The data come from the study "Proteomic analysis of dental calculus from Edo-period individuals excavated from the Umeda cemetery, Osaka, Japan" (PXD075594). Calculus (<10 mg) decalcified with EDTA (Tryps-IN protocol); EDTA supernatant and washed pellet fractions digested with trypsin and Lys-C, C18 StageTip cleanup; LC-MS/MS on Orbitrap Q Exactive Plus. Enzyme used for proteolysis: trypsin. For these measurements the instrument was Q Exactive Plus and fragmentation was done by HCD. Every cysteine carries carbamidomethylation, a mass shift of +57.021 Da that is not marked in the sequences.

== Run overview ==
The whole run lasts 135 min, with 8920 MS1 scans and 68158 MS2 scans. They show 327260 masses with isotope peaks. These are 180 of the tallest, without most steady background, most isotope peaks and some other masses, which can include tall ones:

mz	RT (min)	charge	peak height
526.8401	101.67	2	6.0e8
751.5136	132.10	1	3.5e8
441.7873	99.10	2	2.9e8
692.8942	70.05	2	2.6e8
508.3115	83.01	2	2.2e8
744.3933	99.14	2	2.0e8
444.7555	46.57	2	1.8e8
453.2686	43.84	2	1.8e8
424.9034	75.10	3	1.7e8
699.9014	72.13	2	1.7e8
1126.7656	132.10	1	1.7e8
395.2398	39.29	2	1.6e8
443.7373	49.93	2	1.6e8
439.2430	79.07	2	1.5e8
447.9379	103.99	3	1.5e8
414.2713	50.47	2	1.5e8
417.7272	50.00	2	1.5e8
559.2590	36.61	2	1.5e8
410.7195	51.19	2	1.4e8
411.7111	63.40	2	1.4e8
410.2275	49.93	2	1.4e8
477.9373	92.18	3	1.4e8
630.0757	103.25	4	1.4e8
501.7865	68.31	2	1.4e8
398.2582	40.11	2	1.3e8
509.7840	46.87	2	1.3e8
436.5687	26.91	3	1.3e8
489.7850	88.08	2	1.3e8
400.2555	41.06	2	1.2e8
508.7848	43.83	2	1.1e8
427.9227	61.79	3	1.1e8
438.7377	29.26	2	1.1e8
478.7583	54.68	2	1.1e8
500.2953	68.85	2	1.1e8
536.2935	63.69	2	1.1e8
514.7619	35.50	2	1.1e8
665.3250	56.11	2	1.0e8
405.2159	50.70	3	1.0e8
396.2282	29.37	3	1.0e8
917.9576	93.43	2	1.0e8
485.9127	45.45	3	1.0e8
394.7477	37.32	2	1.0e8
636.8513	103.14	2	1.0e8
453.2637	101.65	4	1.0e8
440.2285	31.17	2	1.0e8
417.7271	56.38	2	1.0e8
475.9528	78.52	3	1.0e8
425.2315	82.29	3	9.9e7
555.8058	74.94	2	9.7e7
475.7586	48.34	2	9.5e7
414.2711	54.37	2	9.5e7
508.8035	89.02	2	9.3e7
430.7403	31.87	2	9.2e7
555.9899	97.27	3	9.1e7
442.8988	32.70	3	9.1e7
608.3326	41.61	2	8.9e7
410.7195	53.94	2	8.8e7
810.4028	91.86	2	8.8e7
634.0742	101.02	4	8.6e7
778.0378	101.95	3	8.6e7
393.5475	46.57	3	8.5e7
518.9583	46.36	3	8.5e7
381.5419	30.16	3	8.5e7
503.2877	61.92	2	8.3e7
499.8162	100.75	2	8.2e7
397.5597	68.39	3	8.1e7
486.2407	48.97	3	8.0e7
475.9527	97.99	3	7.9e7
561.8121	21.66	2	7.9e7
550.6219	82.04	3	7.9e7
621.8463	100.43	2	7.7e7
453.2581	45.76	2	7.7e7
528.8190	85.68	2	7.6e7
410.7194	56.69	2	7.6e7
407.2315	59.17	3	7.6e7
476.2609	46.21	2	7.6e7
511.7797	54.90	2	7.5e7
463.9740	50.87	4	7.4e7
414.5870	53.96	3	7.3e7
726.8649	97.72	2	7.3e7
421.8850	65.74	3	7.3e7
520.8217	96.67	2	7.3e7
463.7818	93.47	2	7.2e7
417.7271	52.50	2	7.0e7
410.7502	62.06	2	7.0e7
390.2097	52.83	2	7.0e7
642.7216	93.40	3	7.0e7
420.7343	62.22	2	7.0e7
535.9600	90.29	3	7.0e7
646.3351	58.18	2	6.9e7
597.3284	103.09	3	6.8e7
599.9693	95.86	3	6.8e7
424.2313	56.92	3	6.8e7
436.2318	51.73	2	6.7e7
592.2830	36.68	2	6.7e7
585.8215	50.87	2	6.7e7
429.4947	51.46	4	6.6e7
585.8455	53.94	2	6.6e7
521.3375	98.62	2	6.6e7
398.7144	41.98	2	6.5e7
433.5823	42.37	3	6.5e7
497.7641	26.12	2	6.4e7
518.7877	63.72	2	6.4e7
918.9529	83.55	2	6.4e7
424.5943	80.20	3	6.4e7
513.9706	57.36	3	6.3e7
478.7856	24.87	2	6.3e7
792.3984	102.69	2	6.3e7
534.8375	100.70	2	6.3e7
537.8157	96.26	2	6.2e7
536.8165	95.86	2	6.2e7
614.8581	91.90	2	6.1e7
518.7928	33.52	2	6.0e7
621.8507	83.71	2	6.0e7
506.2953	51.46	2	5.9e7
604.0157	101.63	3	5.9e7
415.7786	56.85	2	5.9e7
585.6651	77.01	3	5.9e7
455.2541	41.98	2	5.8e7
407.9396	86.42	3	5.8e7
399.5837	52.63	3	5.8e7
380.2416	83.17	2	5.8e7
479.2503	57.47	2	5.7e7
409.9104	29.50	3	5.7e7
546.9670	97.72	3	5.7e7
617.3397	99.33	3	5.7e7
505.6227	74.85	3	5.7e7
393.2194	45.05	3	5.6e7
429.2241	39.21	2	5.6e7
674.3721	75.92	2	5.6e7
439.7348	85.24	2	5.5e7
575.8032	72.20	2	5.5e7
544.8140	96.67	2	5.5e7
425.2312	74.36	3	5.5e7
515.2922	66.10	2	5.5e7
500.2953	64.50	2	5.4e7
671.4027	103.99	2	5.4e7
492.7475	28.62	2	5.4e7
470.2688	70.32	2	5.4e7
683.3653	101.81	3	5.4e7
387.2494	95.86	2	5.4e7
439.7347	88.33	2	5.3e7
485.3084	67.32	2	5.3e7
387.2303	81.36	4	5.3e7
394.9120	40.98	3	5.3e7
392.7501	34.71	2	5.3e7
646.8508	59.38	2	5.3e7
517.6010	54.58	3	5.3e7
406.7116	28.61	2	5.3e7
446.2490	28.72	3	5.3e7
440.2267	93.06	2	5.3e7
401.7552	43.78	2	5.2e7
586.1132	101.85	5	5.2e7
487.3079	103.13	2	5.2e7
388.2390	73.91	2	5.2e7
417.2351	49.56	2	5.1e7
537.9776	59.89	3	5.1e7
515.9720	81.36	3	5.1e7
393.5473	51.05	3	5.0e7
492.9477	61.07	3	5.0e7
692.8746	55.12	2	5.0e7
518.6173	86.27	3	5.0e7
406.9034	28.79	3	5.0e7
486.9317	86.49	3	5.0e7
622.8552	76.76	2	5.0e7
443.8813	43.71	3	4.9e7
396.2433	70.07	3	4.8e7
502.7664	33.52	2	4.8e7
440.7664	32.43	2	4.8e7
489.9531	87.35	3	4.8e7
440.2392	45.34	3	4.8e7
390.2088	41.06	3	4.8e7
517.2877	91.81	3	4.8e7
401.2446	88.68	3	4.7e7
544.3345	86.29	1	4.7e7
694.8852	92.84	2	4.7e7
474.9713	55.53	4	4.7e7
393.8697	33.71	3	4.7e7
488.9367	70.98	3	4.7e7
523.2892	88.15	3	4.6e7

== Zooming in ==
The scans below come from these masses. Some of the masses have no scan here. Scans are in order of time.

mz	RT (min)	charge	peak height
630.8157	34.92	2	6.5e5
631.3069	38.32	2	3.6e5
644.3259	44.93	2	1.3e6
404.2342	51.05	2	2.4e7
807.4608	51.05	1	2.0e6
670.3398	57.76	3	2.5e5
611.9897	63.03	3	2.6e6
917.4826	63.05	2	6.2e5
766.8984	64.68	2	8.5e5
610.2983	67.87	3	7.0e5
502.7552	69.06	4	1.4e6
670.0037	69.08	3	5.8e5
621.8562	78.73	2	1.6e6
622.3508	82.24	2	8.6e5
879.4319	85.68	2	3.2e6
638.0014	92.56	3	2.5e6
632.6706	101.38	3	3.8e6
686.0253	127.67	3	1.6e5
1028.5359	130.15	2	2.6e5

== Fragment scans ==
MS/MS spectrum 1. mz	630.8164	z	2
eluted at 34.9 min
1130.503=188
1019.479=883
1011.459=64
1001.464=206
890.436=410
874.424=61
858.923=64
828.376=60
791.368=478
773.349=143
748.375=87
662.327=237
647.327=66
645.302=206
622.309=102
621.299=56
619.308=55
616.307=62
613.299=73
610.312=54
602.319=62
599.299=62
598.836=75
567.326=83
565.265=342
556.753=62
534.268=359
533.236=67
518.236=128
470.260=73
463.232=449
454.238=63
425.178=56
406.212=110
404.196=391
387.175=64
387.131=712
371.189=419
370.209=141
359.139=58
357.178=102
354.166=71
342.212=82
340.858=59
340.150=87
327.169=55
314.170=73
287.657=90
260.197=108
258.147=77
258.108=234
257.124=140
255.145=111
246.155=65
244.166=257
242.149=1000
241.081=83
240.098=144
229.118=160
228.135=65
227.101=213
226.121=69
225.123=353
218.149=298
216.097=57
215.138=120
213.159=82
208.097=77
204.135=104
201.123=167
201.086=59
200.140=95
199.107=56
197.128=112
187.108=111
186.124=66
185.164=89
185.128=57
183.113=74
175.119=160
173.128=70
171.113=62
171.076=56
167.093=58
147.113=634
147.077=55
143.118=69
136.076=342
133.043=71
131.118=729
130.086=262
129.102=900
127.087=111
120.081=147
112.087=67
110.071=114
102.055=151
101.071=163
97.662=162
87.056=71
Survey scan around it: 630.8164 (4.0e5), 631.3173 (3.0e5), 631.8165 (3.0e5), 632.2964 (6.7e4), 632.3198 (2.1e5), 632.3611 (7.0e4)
Fragment matches: 147.113 (y1 +K), 218.149 (y2 +A), 406.212 (y4 +GM), 463.232 (y5 +G), 534.268 (y6 +A), 662.327 (y7 +Q), 791.368 (y8 +E), 890.436 (y9 +V), 1019.479 (y10 +E), 242.149 (b2 +IQ), 371.189 (b3 +E), 470.260 (b4 +V), 599.299 (b5 +E), 129.102 (y1-H2O), 130.086 (y1-NH3), 200.140 (y2-H2O), 201.123 (y2-NH3), 645.302 (y7-NH3), 1001.464 (y10-H2O), 1130.503 (y11-NH3), 565.265 (y11-H2O++), 225.123 (b2-NH3), 354.166 (b3-NH3), 229.118 (int. EV), 240.098 (int. QE-H2O), 257.124 (int. QAG), 258.108 (int. QE), 357.178 (int. QEV), 101.071 (imm. Q), 102.055 (imm. E)
Putative peptide: IQEVEQAGGMAK
How sure: 99%
Other candidates: none

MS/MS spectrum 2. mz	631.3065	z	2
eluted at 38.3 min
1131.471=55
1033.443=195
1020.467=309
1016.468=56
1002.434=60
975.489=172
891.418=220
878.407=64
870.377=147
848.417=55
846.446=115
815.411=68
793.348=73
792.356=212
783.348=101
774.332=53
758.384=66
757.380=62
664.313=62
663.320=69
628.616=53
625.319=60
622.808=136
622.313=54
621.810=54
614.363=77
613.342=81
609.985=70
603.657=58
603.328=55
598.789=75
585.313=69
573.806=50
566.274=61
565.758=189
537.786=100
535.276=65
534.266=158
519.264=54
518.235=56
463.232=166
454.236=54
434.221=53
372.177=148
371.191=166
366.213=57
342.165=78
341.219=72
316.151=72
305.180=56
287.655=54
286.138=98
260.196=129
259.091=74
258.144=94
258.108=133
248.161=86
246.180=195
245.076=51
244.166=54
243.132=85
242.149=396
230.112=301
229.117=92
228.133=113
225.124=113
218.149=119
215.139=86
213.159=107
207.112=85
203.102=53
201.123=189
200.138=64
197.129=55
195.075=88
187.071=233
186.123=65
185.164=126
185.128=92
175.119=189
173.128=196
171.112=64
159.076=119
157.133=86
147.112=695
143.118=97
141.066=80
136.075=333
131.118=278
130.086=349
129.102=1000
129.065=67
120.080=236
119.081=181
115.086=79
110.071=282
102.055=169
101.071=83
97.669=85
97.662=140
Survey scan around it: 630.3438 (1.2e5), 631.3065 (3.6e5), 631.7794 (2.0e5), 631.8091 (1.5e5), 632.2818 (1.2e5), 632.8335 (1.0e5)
Relative to scan 1, this peptide measures about 0.98 Da heavier. Recurring here: scan 1's b2, b3, y1, y2, y5 and y6. Moved by the same mass: scan 1's y7 to 663.320, y8 to 792.356, y9 to 891.418, y10 to 1020.467.
Fragment matches: 147.112 (y1 +K), 218.149 (y2 +A), 463.232 (y5 +GGM), 534.266 (y6 +A), 663.320 (y7 +Q[Deamidated]), 792.356 (y8 +E), 891.418 (y9 +V), 1020.467 (y10 +E), 242.149 (b2 +IQ), 371.191 (b3 +E), 129.102 (y1-H2O), 130.086 (y1-NH3), 200.138 (y2-H2O), 201.123 (y2-NH3), 774.332 (y8-H2O), 565.758 (y11-H2O++), 225.124 (b2-NH3), 622.313 (precursor-H2O++), 258.108 (int. Q[Deamidated]AG), 101.071 (imm. Q), 102.055 (imm. E)
Putative peptide: IQEVEQ[Deamidated]AGGMAK
How sure: 99%
Other candidates: none

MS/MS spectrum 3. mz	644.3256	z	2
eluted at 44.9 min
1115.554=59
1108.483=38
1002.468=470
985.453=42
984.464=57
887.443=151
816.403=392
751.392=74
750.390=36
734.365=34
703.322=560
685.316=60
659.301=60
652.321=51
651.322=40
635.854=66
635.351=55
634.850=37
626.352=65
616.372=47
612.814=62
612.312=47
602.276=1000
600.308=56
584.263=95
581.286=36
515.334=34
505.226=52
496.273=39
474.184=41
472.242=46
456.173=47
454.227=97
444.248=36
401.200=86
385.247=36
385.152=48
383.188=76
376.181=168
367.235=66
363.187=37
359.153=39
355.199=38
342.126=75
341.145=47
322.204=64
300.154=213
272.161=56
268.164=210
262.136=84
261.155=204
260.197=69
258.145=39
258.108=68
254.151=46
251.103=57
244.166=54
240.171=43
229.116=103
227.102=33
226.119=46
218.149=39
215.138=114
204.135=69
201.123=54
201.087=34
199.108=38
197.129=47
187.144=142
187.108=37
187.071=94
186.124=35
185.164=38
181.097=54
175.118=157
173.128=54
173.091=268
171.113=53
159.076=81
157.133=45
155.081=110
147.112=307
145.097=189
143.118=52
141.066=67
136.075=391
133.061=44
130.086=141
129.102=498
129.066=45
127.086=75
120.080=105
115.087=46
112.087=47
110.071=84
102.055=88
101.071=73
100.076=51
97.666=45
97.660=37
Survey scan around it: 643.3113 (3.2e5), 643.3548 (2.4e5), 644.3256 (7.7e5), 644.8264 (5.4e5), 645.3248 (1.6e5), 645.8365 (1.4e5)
Fragment matches: 147.112 (y1 +K), 204.135 (y2 +G), 261.155 (y3 +G), 376.181 (y4 +D), 505.226 (y5 +E), 602.276 (y6 +P), 703.322 (y7 +T), 816.403 (y8 +I), 887.443 (y9 +A), 1002.468 (y10 +D), 1115.554 (y11 +L), 173.091 (b2 +AT), 401.200 (b4 +LD), 472.242 (b5 +A), 129.102 (y1-H2O), 130.086 (y1-NH3), 186.124 (y2-H2O), 187.108 (y2-NH3), 359.153 (y4-NH3), 584.263 (y6-H2O), 685.316 (y7-H2O), 984.464 (y10-H2O), 155.081 (b2-H2O), 268.164 (b3-H2O), 383.188 (b4-H2O), 454.227 (b5-H2O), 145.097 (a2), 159.076 (int. DA-CO), 171.113 (int. TP-CO), 181.097 (int. TP-H2O), 187.071 (int. DA), 187.144 (int. TL-CO), 197.129 (int. TL-H2O), 199.108 (int. TP), 201.123 (int. LD-CO), 215.138 (int. TL), 227.102 (int. PE), 229.116 (int. LD), 300.154 (int. LDA), 342.126 (int. PED), 456.173 (int. PEDGG), 102.055 (imm. E)
Putative peptide: ATLDAITPEDGGK
How sure: 99%
Other candidates: none

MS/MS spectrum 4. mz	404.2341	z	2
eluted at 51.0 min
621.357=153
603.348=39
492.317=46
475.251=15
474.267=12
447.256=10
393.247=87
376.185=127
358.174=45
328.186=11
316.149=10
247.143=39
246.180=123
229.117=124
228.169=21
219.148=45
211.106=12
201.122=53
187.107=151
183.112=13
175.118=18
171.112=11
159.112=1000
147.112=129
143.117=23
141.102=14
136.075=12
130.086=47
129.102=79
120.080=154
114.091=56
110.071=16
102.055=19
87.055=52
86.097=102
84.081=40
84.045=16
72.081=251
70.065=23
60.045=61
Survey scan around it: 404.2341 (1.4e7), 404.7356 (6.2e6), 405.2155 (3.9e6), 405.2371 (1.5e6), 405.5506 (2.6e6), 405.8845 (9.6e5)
Fragment matches: 147.112 (y1 +K), 246.180 (y2 +V), 393.247 (y3 +F), 492.317 (y4 +V), 621.357 (y5 +E), 187.107 (b2 +SV), 316.149 (b3 +E), 129.102 (y1-H2O), 130.086 (y1-NH3), 228.169 (y2-H2O), 603.348 (y5-H2O), 60.045 (a1), 159.112 (a2), 201.122 (int. VE-CO), 211.106 (int. VE-H2O), 219.148 (int. VF-CO), 229.117 (int. VE), 247.143 (int. VF), 328.186 (int. VEV), 358.174 (int. EVF-H2O), 376.185 (int. EVF), 475.251 (int. VEVF), 72.081 (imm. V), 84.045 (imm. E-H2O), 84.081 (imm. K-NH3), 102.055 (imm. E), 120.080 (imm. F)
Putative peptide: SVEVFVK
How sure: 99%
Other candidates: none

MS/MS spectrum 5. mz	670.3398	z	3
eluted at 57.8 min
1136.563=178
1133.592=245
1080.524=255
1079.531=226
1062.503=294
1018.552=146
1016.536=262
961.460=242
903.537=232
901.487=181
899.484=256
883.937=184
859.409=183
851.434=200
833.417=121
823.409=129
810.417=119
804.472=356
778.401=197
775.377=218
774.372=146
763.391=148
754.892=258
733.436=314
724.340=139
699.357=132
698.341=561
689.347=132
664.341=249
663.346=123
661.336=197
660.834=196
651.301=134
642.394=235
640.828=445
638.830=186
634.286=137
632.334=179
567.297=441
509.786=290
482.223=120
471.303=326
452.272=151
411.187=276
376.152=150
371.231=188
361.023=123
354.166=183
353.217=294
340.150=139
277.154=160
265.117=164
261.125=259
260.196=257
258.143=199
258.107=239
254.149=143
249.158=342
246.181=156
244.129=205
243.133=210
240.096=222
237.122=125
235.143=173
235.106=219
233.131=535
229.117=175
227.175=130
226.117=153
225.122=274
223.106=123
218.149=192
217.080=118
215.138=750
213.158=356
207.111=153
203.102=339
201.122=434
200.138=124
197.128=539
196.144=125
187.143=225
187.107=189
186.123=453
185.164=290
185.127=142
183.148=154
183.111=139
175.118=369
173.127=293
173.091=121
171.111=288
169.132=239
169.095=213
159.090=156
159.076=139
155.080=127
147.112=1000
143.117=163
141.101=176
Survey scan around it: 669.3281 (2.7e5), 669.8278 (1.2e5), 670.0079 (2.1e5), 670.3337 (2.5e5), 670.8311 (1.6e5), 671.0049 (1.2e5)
Fragment matches: 147.112 (y1 +K), 733.436 (y7), 804.472 (y8 +A), 903.537 (y9 +V), 452.272 (y9++), 1018.552 (y10 +D), 509.786 (y10++), 1133.592 (y11 +D), 567.297 (y11++), 640.828 (y12++ +F), 698.341 (y13++ +D), 754.892 (y14++ +I), 243.133 (b2 +EL), 689.347 (y13-H2O++), 810.417 (y15-NH3++), 225.122 (b2-H2O), 354.166 (b3-H2O), 482.223 (b4-H2O), 215.138 (a2), 664.341 (precursor-NH3+++)
Putative peptide: ELEQIDFDDVAGSGRTKK at M+1
How sure: 99%
Other candidates: none

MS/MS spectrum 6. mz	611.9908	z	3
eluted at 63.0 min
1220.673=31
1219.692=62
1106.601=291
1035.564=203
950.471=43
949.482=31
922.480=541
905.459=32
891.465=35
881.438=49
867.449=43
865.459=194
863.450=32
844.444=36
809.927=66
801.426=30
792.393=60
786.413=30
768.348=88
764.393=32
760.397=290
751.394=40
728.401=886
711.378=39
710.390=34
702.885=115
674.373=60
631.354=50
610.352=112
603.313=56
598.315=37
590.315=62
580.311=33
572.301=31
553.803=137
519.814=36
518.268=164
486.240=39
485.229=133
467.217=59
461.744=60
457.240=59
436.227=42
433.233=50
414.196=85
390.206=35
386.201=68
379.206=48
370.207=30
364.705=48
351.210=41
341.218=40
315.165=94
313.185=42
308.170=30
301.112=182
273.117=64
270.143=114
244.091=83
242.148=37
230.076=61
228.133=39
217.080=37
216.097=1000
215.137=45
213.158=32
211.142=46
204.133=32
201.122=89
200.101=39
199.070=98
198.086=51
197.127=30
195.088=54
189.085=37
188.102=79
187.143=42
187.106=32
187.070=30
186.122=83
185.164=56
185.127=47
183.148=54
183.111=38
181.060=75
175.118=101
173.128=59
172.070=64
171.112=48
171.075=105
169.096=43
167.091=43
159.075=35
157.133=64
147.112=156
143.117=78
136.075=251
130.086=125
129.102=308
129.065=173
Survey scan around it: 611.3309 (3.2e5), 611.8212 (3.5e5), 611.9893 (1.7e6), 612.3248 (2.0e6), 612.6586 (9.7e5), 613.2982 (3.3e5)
Fragment matches: 175.118 (y1 +R), 390.206 (y4 +SGA), 518.268 (y6 +GA), 631.354 (y7 +L), 728.401 (y8 +P), 364.705 (y8++), 865.459 (y9 +H), 433.233 (y9++), 922.480 (y10 +G), 461.744 (y10++), 1035.564 (y11 +I), 1106.601 (y12 +A), 553.803 (y12++), 1219.692 (y13 +I), 610.352 (y13++), 674.373 (y15++ +GA), 702.885 (y16++ +G), 760.397 (y17++ +N[Deamidated]), 809.927 (y18++ +V), 216.097 (b2 +TN), 315.165 (b3 +V), 710.390 (y8-H2O), 711.378 (y8-NH3), 905.459 (y10-NH3), 751.394 (y17-H2O++), 801.426 (y18-NH3++), 198.086 (b2-H2O), 199.070 (b2-NH3), 188.102 (a2), 129.065 (int. GA), 143.117 (int. IG-CO), 157.133 (int. AI-CO), 159.075 (int. AS), 167.091 (int. GH-CO), 171.112 (int. IG), 183.148 (int. PL-CO), 185.127 (int. AI), 195.088 (int. GH), 211.142 (int. PL), 230.076 (int. N[Deamidated]GG), 242.148 (int. GAI), 273.117 (int. GASG), 301.112 (int. N[Deamidated]GGA), 308.170 (int. IGH), 313.185 (int. GAIA), 379.206 (int. AIGH)
Putative peptide: TNVN[Deamidated]GGAIAIGHPLGASGAR
How sure: 99%
Other candidates: none

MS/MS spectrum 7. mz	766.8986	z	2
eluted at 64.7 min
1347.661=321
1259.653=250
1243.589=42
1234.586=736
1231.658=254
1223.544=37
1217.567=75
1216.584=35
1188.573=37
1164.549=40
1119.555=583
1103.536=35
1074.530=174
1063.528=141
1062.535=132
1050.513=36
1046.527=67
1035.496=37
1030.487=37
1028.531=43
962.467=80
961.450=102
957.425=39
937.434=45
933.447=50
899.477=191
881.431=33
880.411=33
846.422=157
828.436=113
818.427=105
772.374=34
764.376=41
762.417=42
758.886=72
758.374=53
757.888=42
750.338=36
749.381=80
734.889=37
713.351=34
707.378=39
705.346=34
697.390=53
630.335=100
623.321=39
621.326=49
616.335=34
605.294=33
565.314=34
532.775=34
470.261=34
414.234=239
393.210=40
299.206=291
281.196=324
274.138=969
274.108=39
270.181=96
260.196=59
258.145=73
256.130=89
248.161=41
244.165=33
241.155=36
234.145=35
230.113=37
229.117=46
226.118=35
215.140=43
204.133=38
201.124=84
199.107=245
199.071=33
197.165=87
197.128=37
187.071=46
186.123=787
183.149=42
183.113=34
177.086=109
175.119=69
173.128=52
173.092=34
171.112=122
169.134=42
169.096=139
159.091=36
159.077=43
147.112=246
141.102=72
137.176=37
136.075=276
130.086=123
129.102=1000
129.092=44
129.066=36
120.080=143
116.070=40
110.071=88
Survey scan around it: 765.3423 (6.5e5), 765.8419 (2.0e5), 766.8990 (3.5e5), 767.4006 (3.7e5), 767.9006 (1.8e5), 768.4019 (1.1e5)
Fragment matches: no ion series assigned
Putative peptide: unassigned

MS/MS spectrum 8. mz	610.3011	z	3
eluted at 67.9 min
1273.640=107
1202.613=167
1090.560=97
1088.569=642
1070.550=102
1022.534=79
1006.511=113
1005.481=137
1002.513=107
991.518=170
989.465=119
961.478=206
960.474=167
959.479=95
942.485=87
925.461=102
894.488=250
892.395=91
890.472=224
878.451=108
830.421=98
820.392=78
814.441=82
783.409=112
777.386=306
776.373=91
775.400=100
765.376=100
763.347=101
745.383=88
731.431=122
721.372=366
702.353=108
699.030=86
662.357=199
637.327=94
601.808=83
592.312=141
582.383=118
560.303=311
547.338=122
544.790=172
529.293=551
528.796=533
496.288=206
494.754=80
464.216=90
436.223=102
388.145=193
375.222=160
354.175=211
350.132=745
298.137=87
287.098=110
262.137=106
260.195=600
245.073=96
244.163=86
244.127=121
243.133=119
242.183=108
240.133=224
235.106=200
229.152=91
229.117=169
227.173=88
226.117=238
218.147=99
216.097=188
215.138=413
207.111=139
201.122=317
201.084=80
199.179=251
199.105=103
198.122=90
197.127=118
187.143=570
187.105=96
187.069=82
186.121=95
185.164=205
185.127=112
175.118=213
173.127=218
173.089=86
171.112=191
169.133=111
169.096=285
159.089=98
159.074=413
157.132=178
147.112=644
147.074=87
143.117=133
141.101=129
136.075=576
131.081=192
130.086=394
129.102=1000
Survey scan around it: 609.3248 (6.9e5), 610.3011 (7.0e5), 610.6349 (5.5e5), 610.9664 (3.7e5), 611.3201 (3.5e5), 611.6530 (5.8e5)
Fragment matches: 147.112 (y1 +K), 547.338 (y4 +MIR), 662.357 (y5 +D), 777.386 (y6 +D), 890.472 (y7 +L), 991.518 (y8 +T), 1088.569 (y9 +P), 544.790 (y9++), 1202.613 (y10 +N), 601.808 (y10++), 1273.640 (y11 +A), 637.327 (y11++), 721.372 (y13++ +PA), 159.074 (b2 +TG), 216.097 (b3 +G), 388.145 (b5 +GD), 129.102 (y1-H2O), 130.086 (y1-NH3), 1070.550 (y9-H2O), 131.081 (a2), 240.133 (int. PAA), 287.098 (int. GGGD), 354.175 (int. PAAN)
Putative peptide: TGGGDPAANPTLDDMIRK
How sure: 98%
Other candidates: none

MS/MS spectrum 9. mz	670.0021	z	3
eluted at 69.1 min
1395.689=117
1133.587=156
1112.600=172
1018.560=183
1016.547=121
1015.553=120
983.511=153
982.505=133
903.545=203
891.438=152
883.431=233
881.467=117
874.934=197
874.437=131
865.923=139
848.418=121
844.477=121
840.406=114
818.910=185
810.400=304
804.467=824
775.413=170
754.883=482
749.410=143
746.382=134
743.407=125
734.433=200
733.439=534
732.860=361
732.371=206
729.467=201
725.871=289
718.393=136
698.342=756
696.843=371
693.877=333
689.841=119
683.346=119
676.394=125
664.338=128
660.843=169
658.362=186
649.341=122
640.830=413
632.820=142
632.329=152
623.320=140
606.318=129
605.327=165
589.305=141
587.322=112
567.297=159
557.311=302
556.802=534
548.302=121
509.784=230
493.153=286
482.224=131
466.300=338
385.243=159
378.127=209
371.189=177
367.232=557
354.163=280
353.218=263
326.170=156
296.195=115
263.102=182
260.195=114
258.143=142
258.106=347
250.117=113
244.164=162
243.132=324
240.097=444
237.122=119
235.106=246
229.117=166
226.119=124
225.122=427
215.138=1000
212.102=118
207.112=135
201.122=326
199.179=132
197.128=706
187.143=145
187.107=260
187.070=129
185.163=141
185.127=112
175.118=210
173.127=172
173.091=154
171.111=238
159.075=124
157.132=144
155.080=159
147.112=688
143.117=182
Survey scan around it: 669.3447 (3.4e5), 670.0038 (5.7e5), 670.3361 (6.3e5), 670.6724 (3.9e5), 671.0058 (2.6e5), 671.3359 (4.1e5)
Fragment matches: 147.112 (y1 +K), 804.467 (y8), 903.545 (y9 +V), 1018.560 (y10 +D), 509.784 (y10++), 1133.587 (y11 +D), 567.297 (y11++), 640.830 (y12++ +F), 1395.689 (y13 +D), 698.342 (y13++), 754.883 (y14++ +I), 818.910 (y15++ +Q), 883.431 (y16++ +E), 243.132 (b2 +EL), 746.382 (y14-NH3++), 810.400 (y15-NH3++), 874.437 (y16-H2O++), 874.934 (y16-NH3++), 225.122 (b2-H2O), 354.163 (b3-H2O), 482.224 (b4-H2O), 215.138 (a2), 371.189 (int. LEQ), 378.127 (int. DFD), 493.153 (int. DFDD)
Putative peptide: ELEQIDFDDVAGSGRTKK
How sure: 99%
Other candidates: none

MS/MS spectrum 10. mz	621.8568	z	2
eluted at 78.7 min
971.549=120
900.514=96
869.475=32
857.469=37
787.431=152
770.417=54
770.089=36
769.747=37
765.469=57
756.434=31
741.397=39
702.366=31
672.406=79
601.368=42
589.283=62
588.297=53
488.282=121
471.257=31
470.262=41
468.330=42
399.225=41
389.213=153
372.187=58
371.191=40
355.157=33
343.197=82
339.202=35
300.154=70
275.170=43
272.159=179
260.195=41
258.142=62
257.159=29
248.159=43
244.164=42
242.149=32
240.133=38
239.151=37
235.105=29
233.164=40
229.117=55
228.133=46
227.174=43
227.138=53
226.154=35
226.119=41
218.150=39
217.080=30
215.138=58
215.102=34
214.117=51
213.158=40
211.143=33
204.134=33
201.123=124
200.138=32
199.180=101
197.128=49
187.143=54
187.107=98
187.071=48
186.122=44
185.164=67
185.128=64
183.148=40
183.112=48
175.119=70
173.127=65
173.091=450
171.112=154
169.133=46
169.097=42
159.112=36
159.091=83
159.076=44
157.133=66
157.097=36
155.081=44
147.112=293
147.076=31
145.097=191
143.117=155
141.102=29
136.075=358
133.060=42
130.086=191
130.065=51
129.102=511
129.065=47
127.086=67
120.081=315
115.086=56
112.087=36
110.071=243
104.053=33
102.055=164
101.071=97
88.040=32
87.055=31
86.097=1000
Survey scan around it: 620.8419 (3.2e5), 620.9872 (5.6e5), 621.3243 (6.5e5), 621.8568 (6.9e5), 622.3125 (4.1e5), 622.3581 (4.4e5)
Fragment matches: 147.112 (y1 +K), 275.170 (y2 +Q), 389.213 (y3 +N), 488.282 (y4 +V), 601.368 (y5 +I), 672.406 (y6 +A), 787.431 (y7 +D), 900.514 (y8 +L), 971.549 (y9 +A), 173.091 (b2 +TA), 272.159 (b3 +V), 343.197 (b4 +A), 129.102 (y1-H2O), 130.086 (y1-NH3), 257.159 (y2-H2O), 258.142 (y2-NH3), 372.187 (y3-NH3), 471.257 (y4-NH3), 155.081 (b2-H2O), 145.097 (a2), 244.164 (a3), 242.149 (int. AVA), 300.154 (int. ALD), 371.191 (int. ALDA), 399.225 (int. VALD), 86.097 (imm. L/I), 87.055 (imm. N), 88.040 (imm. D), 101.071 (imm. Q)
Putative peptide: TAVALDAIVNQK
How sure: 99%
Other candidates: none

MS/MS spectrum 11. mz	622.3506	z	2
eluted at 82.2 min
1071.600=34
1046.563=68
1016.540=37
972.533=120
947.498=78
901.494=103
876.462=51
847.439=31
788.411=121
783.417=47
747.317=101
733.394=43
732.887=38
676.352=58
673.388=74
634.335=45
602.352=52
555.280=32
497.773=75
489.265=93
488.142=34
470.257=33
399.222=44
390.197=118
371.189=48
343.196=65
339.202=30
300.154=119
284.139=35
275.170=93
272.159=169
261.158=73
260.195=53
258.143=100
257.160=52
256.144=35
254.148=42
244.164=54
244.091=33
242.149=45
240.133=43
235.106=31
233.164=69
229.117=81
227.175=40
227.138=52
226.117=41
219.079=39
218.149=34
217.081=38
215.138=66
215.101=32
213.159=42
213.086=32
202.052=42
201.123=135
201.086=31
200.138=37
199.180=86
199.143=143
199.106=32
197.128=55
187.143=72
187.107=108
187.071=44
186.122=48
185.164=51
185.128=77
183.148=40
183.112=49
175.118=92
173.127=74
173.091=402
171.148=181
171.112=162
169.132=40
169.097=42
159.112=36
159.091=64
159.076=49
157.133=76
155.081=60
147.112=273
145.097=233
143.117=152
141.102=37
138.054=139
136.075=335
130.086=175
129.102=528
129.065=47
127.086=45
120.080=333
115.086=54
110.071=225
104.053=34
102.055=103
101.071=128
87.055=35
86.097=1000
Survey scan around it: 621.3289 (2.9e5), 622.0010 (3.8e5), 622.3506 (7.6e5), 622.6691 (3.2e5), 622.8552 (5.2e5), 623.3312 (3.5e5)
Relative to scan 10, this peptide measures about 0.99 Da heavier. Recurring here: that scan's b2, b3, b4, y1 and y2. Shifted by that mass: that scan's y3 to 390.197, y4 to 489.265, y5 to 602.352, y6 to 673.388, y7 to 788.411.
Fragment matches: 147.112 (y1 +K), 275.170 (y2 +Q), 390.197 (y3 +N[Deamidated]), 489.265 (y4 +V), 602.352 (y5 +I), 673.388 (y6 +A), 788.411 (y7 +D), 901.494 (y8 +L), 972.533 (y9 +A), 1071.600 (y10 +V), 173.091 (b2 +TA), 272.159 (b3 +V), 343.196 (b4 +A), 129.102 (y1-H2O), 130.086 (y1-NH3), 257.160 (y2-H2O), 258.143 (y2-NH3), 155.081 (b2-H2O), 254.148 (b3-H2O), 145.097 (a2), 244.164 (a3), 242.149 (int. AVA), 300.154 (int. ALD), 371.189 (int. ALDA), 399.222 (int. VALD), 86.097 (imm. L/I), 101.071 (imm. Q)
Putative peptide: TAVALDAIVN[Deamidated]QK
How sure: 98%
Other candidates: none

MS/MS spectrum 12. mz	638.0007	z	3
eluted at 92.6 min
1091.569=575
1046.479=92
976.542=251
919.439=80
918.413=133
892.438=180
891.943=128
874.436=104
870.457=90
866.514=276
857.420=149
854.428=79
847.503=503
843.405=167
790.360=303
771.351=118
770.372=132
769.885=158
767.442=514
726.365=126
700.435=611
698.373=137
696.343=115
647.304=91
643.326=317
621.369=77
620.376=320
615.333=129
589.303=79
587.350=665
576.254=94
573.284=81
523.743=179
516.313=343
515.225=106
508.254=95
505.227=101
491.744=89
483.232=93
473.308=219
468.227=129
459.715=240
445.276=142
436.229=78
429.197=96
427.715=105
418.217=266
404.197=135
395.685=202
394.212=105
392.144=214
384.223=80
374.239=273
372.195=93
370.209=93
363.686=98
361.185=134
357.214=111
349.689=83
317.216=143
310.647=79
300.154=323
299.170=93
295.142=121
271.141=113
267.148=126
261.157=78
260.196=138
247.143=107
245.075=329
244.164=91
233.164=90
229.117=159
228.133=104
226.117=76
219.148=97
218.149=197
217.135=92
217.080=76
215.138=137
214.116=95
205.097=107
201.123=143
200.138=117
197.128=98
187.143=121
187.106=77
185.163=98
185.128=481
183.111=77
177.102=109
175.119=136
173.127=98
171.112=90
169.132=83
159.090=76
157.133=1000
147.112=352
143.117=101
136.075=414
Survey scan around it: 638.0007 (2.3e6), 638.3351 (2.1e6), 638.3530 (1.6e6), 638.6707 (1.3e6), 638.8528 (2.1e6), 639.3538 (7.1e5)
Fragment matches: 147.112 (y1 +K), 260.196 (y2 +L), 374.239 (y3 +N), 473.308 (y4 +V), 620.376 (y5 +F), 767.442 (y6 +F), 384.223 (y6++), 866.514 (y7 +V), 205.097 (b2 +FG), 418.217 (b4 +GR), 643.326 (b7 +PGA), 790.360 (b8 +M[Oxidation]), 395.685 (b8++), 918.413 (b9 +Q), 459.715 (b9++), 1046.479 (b10 +Q), 523.743 (b10++), 573.284 (b11++ +V), 769.885 (b14++ +FFV), 357.214 (y3-NH3), 726.365 (b8-CH4SO), 854.428 (b9-CH4SO), 515.225 (b10-NH3++), 874.436 (b16-H2O++), 177.102 (a2), 615.333 (a7), 226.117 (int. PGA), 361.185 (int. FVN), 394.212 (int. VFF), 508.254 (int. FFVN)
Putative peptide: FGGRPGAM[Oxidation]QQVFFVNLK
How sure: 99%
Other candidates: none
Further peaks fit a co-eluting peptide: ALDEFLAAQVAK (2+), giving 185.128 (b2), 218.149 (y2), 300.154 (b3), 317.216 (y3), 429.197 (b4), 445.276 (y4), 516.313 (y5), 587.350 (y6), 700.435 (y7), 847.503 (y8), 976.542 (y9), 1091.569 (y10)

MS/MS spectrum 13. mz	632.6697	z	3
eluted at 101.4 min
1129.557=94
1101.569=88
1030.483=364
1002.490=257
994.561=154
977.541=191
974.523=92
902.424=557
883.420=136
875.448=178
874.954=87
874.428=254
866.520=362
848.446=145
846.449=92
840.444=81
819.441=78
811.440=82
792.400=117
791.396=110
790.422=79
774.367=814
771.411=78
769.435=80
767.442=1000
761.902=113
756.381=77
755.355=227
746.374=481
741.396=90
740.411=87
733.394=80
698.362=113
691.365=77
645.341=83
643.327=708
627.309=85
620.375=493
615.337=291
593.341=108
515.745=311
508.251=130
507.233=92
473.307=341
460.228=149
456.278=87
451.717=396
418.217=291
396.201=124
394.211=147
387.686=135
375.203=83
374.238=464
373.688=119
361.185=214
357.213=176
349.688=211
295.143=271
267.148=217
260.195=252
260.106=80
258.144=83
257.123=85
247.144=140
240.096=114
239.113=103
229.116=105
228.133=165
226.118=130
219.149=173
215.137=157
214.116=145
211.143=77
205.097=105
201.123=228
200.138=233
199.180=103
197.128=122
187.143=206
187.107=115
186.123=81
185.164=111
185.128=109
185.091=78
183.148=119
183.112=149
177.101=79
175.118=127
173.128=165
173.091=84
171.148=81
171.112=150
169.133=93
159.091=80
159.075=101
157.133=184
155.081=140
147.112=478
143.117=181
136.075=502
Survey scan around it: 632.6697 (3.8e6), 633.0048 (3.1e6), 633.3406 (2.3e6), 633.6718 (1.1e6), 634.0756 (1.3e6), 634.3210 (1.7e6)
Against scan 12, the neutral mass is about 15.99 Da lighter. Shared peaks include that scan's b7, y1, y2, y3, y4, y5, y6 and y7. Shifted by that mass, divided by the ion's charge: that scan's b8 to 774.367, b8++ to 387.686, b9 to 902.424, b9++ to 451.717, b10 to 1030.483.
Fragment matches: 147.112 (y1 +K), 260.195 (y2 +L), 374.238 (y3 +N), 473.307 (y4 +V), 620.375 (y5 +F), 767.442 (y6 +F), 866.520 (y7 +V), 994.561 (y8 +Q), 691.365 (y12++), 846.449 (y15++ +GRP), 874.954 (y16++ +G), 205.097 (b2 +FG), 418.217 (b4 +GR), 643.327 (b7 +PGA), 774.367 (b8 +M), 387.686 (b8++), 902.424 (b9 +Q), 451.717 (b9++), 1030.483 (b10 +Q), 515.745 (b10++), 1129.557 (b11 +V), 875.448 (b16++), 357.213 (y3-NH3), 456.278 (y4-NH3), 977.541 (y8-NH3), 507.233 (b10-NH3++), 177.101 (a2), 615.337 (a7), 746.374 (a8), 874.428 (a9), 1002.490 (a10), 155.081 (int. PG), 186.123 (int. VN-CO), 200.138 (int. QV-CO), 214.116 (int. VN), 219.149 (int. VF-CO), 226.118 (int. PGA), 228.133 (int. QV), 247.144 (int. VF), 257.123 (int. QQ), 260.106 (int. MQ), 267.148 (int. FF-CO), 295.143 (int. FF), 361.185 (int. FVN), 375.203 (int. QVF), 394.211 (int. VFF), 508.251 (int. FFVN)
Putative peptide: FGGRPGAMQQVFFVNLK
How sure: 99%
Other candidates: none

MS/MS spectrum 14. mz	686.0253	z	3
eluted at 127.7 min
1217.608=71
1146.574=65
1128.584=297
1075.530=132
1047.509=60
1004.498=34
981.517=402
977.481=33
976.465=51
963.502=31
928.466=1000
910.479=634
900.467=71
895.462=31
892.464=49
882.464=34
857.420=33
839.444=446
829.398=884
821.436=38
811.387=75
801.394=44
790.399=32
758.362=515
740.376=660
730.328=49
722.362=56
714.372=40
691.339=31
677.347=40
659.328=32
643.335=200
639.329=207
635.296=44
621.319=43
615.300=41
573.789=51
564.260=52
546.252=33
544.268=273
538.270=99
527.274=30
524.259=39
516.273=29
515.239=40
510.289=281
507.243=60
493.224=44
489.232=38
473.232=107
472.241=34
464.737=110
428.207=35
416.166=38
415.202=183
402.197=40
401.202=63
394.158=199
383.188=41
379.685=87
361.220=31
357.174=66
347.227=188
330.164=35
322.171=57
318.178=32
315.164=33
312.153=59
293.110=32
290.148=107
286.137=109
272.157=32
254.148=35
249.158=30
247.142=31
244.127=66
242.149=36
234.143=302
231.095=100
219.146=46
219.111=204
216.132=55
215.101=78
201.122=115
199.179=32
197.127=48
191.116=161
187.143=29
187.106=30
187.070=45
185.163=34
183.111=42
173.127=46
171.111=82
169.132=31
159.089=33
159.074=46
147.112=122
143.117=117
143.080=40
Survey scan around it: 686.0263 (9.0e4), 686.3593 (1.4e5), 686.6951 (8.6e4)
Fragment matches: 147.112 (y1 +K), 234.143 (y2 +S), 347.227 (y3 +L), 510.289 (y4 +Y), 639.329 (y5 +E), 740.376 (y6 +T), 839.444 (y7 +V), 910.479 (y8 +A), 981.517 (y9 +A), 1128.584 (y10 +F), 244.127 (b2 +KD), 402.197 (b4 +SA), 473.232 (b5 +A), 544.268 (b6 +A), 643.335 (b7 +V), 322.171 (b7++), 758.362 (b8 +D), 379.685 (b8++), 829.398 (b9 +A), 415.202 (b9++), 928.466 (b10 +V), 464.737 (b10++), 1075.530 (b11 +F), 538.270 (b11++), 1146.574 (b12 +A), 573.789 (b12++), 1217.608 (b13 +A), 621.319 (y5-H2O), 722.362 (y6-H2O), 821.436 (y7-H2O), 892.464 (y8-H2O), 963.502 (y9-H2O), 811.387 (b9-H2O), 216.132 (a2), 516.273 (a6), 900.467 (a10), 143.080 (int. AA), 143.117 (int. AV-CO), 159.074 (int. SA), 171.111 (int. AV), 173.127 (int. VT-CO), 183.111 (int. VT-H2O), 187.070 (int. DA), 187.106 (int. VD-CO), 191.116 (int. FA-CO), 201.122 (int. VT), 215.101 (int. VD), 219.111 (int. FA), 219.146 (int. VF-CO), 231.095 (int. TE), 242.149 (int. AAV), 247.142 (int. VF), 254.148 (int. AVT-H2O), 272.157 (int. AVT), 286.137 (int. AVD), 290.148 (int. FAA), 293.110 (int. EY), 312.153 (int. VTE-H2O), 318.178 (int. AVF), 330.164 (int. VTE), 357.174 (int. AAVD), 394.158 (int. TEY), 401.202 (int. AVTE), 493.224 (int. VTEY), 507.243 (int. TEYL)
Putative peptide: KDSAAAVDAVFAAVTEYLSK
How sure: 99%
Other candidates: none

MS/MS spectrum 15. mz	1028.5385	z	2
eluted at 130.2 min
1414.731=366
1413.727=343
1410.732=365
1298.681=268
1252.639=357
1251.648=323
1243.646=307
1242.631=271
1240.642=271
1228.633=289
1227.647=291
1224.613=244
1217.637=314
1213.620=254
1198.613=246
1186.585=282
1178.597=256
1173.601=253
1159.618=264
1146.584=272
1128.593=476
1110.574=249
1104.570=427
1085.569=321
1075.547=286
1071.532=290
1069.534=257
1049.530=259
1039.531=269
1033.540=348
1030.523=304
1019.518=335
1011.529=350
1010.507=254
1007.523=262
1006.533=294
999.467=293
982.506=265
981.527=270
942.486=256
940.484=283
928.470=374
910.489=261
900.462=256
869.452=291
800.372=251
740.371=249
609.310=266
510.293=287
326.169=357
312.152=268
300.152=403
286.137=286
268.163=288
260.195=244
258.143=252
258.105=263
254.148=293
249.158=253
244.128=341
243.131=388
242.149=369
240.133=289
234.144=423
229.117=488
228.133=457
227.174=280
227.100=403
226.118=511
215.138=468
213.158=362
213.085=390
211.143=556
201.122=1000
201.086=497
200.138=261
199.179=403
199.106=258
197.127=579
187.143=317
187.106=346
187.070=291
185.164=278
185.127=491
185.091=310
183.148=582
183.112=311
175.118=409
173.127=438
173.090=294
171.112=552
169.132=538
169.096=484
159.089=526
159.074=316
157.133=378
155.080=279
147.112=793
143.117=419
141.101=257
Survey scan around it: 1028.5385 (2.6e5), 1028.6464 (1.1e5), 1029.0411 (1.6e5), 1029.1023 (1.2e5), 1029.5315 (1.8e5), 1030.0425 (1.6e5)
The same neutral mass as scan 14, in a different charge state, but 3 min later. Recurring here: that scan's b12, y1, y2, y4, y6, y8, y9 and y10.
Fragment matches: 147.112 (y1 +K), 234.144 (y2 +S), 510.293 (y4 +YL), 740.371 (y6 +TE), 910.489 (y8 +AV), 981.527 (y9 +A), 1128.593 (y10 +F), 1227.647 (y11 +V), 1298.681 (y12 +A), 1413.727 (y13 +D), 244.128 (b2 +KD), 928.470 (b10), 1075.547 (b11 +F), 1146.584 (b12 +A), 1217.637 (b13 +A), 609.310 (b13++), 1110.574 (y10-H2O), 226.118 (b2-H2O), 227.100 (b2-NH3), 1019.518 (precursor-H2O++), 242.149 (int. AAV), 286.137 (int. AVD), 1414.731 (y13 iso1)
Putative peptide: KDSAAAVDAVFAAVTEYLSK
How sure: 99%
Other candidates: none

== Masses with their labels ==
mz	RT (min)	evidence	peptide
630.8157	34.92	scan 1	IQEVEQAGGMAK
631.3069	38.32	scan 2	IQEVEQ[Deamidated]AGGMAK
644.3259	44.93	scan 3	ATLDAITPEDGGK
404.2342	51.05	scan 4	SVEVFVK
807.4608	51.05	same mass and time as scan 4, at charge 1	SVEVFVK
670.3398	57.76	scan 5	ELEQIDFDDVAGSGRTKK at M+1
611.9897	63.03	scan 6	TNVN[Deamidated]GGAIAIGHPLGASGAR
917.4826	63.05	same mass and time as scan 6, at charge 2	TNVN[Deamidated]GGAIAIGHPLGASGAR
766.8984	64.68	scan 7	no label
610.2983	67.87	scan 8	TGGGDPAANPTLDDMIRK
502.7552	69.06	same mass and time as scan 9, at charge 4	ELEQIDFDDVAGSGRTKK
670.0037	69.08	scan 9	ELEQIDFDDVAGSGRTKK
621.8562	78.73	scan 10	TAVALDAIVNQK
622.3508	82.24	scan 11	TAVALDAIVN[Deamidated]QK
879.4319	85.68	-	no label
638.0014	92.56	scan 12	FGGRPGAM[Oxidation]QQVFFVNLK
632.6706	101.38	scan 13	FGGRPGAMQQVFFVNLK
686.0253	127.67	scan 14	KDSAAAVDAVFAAVTEYLSK
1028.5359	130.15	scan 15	KDSAAAVDAVFAAVTEYLSK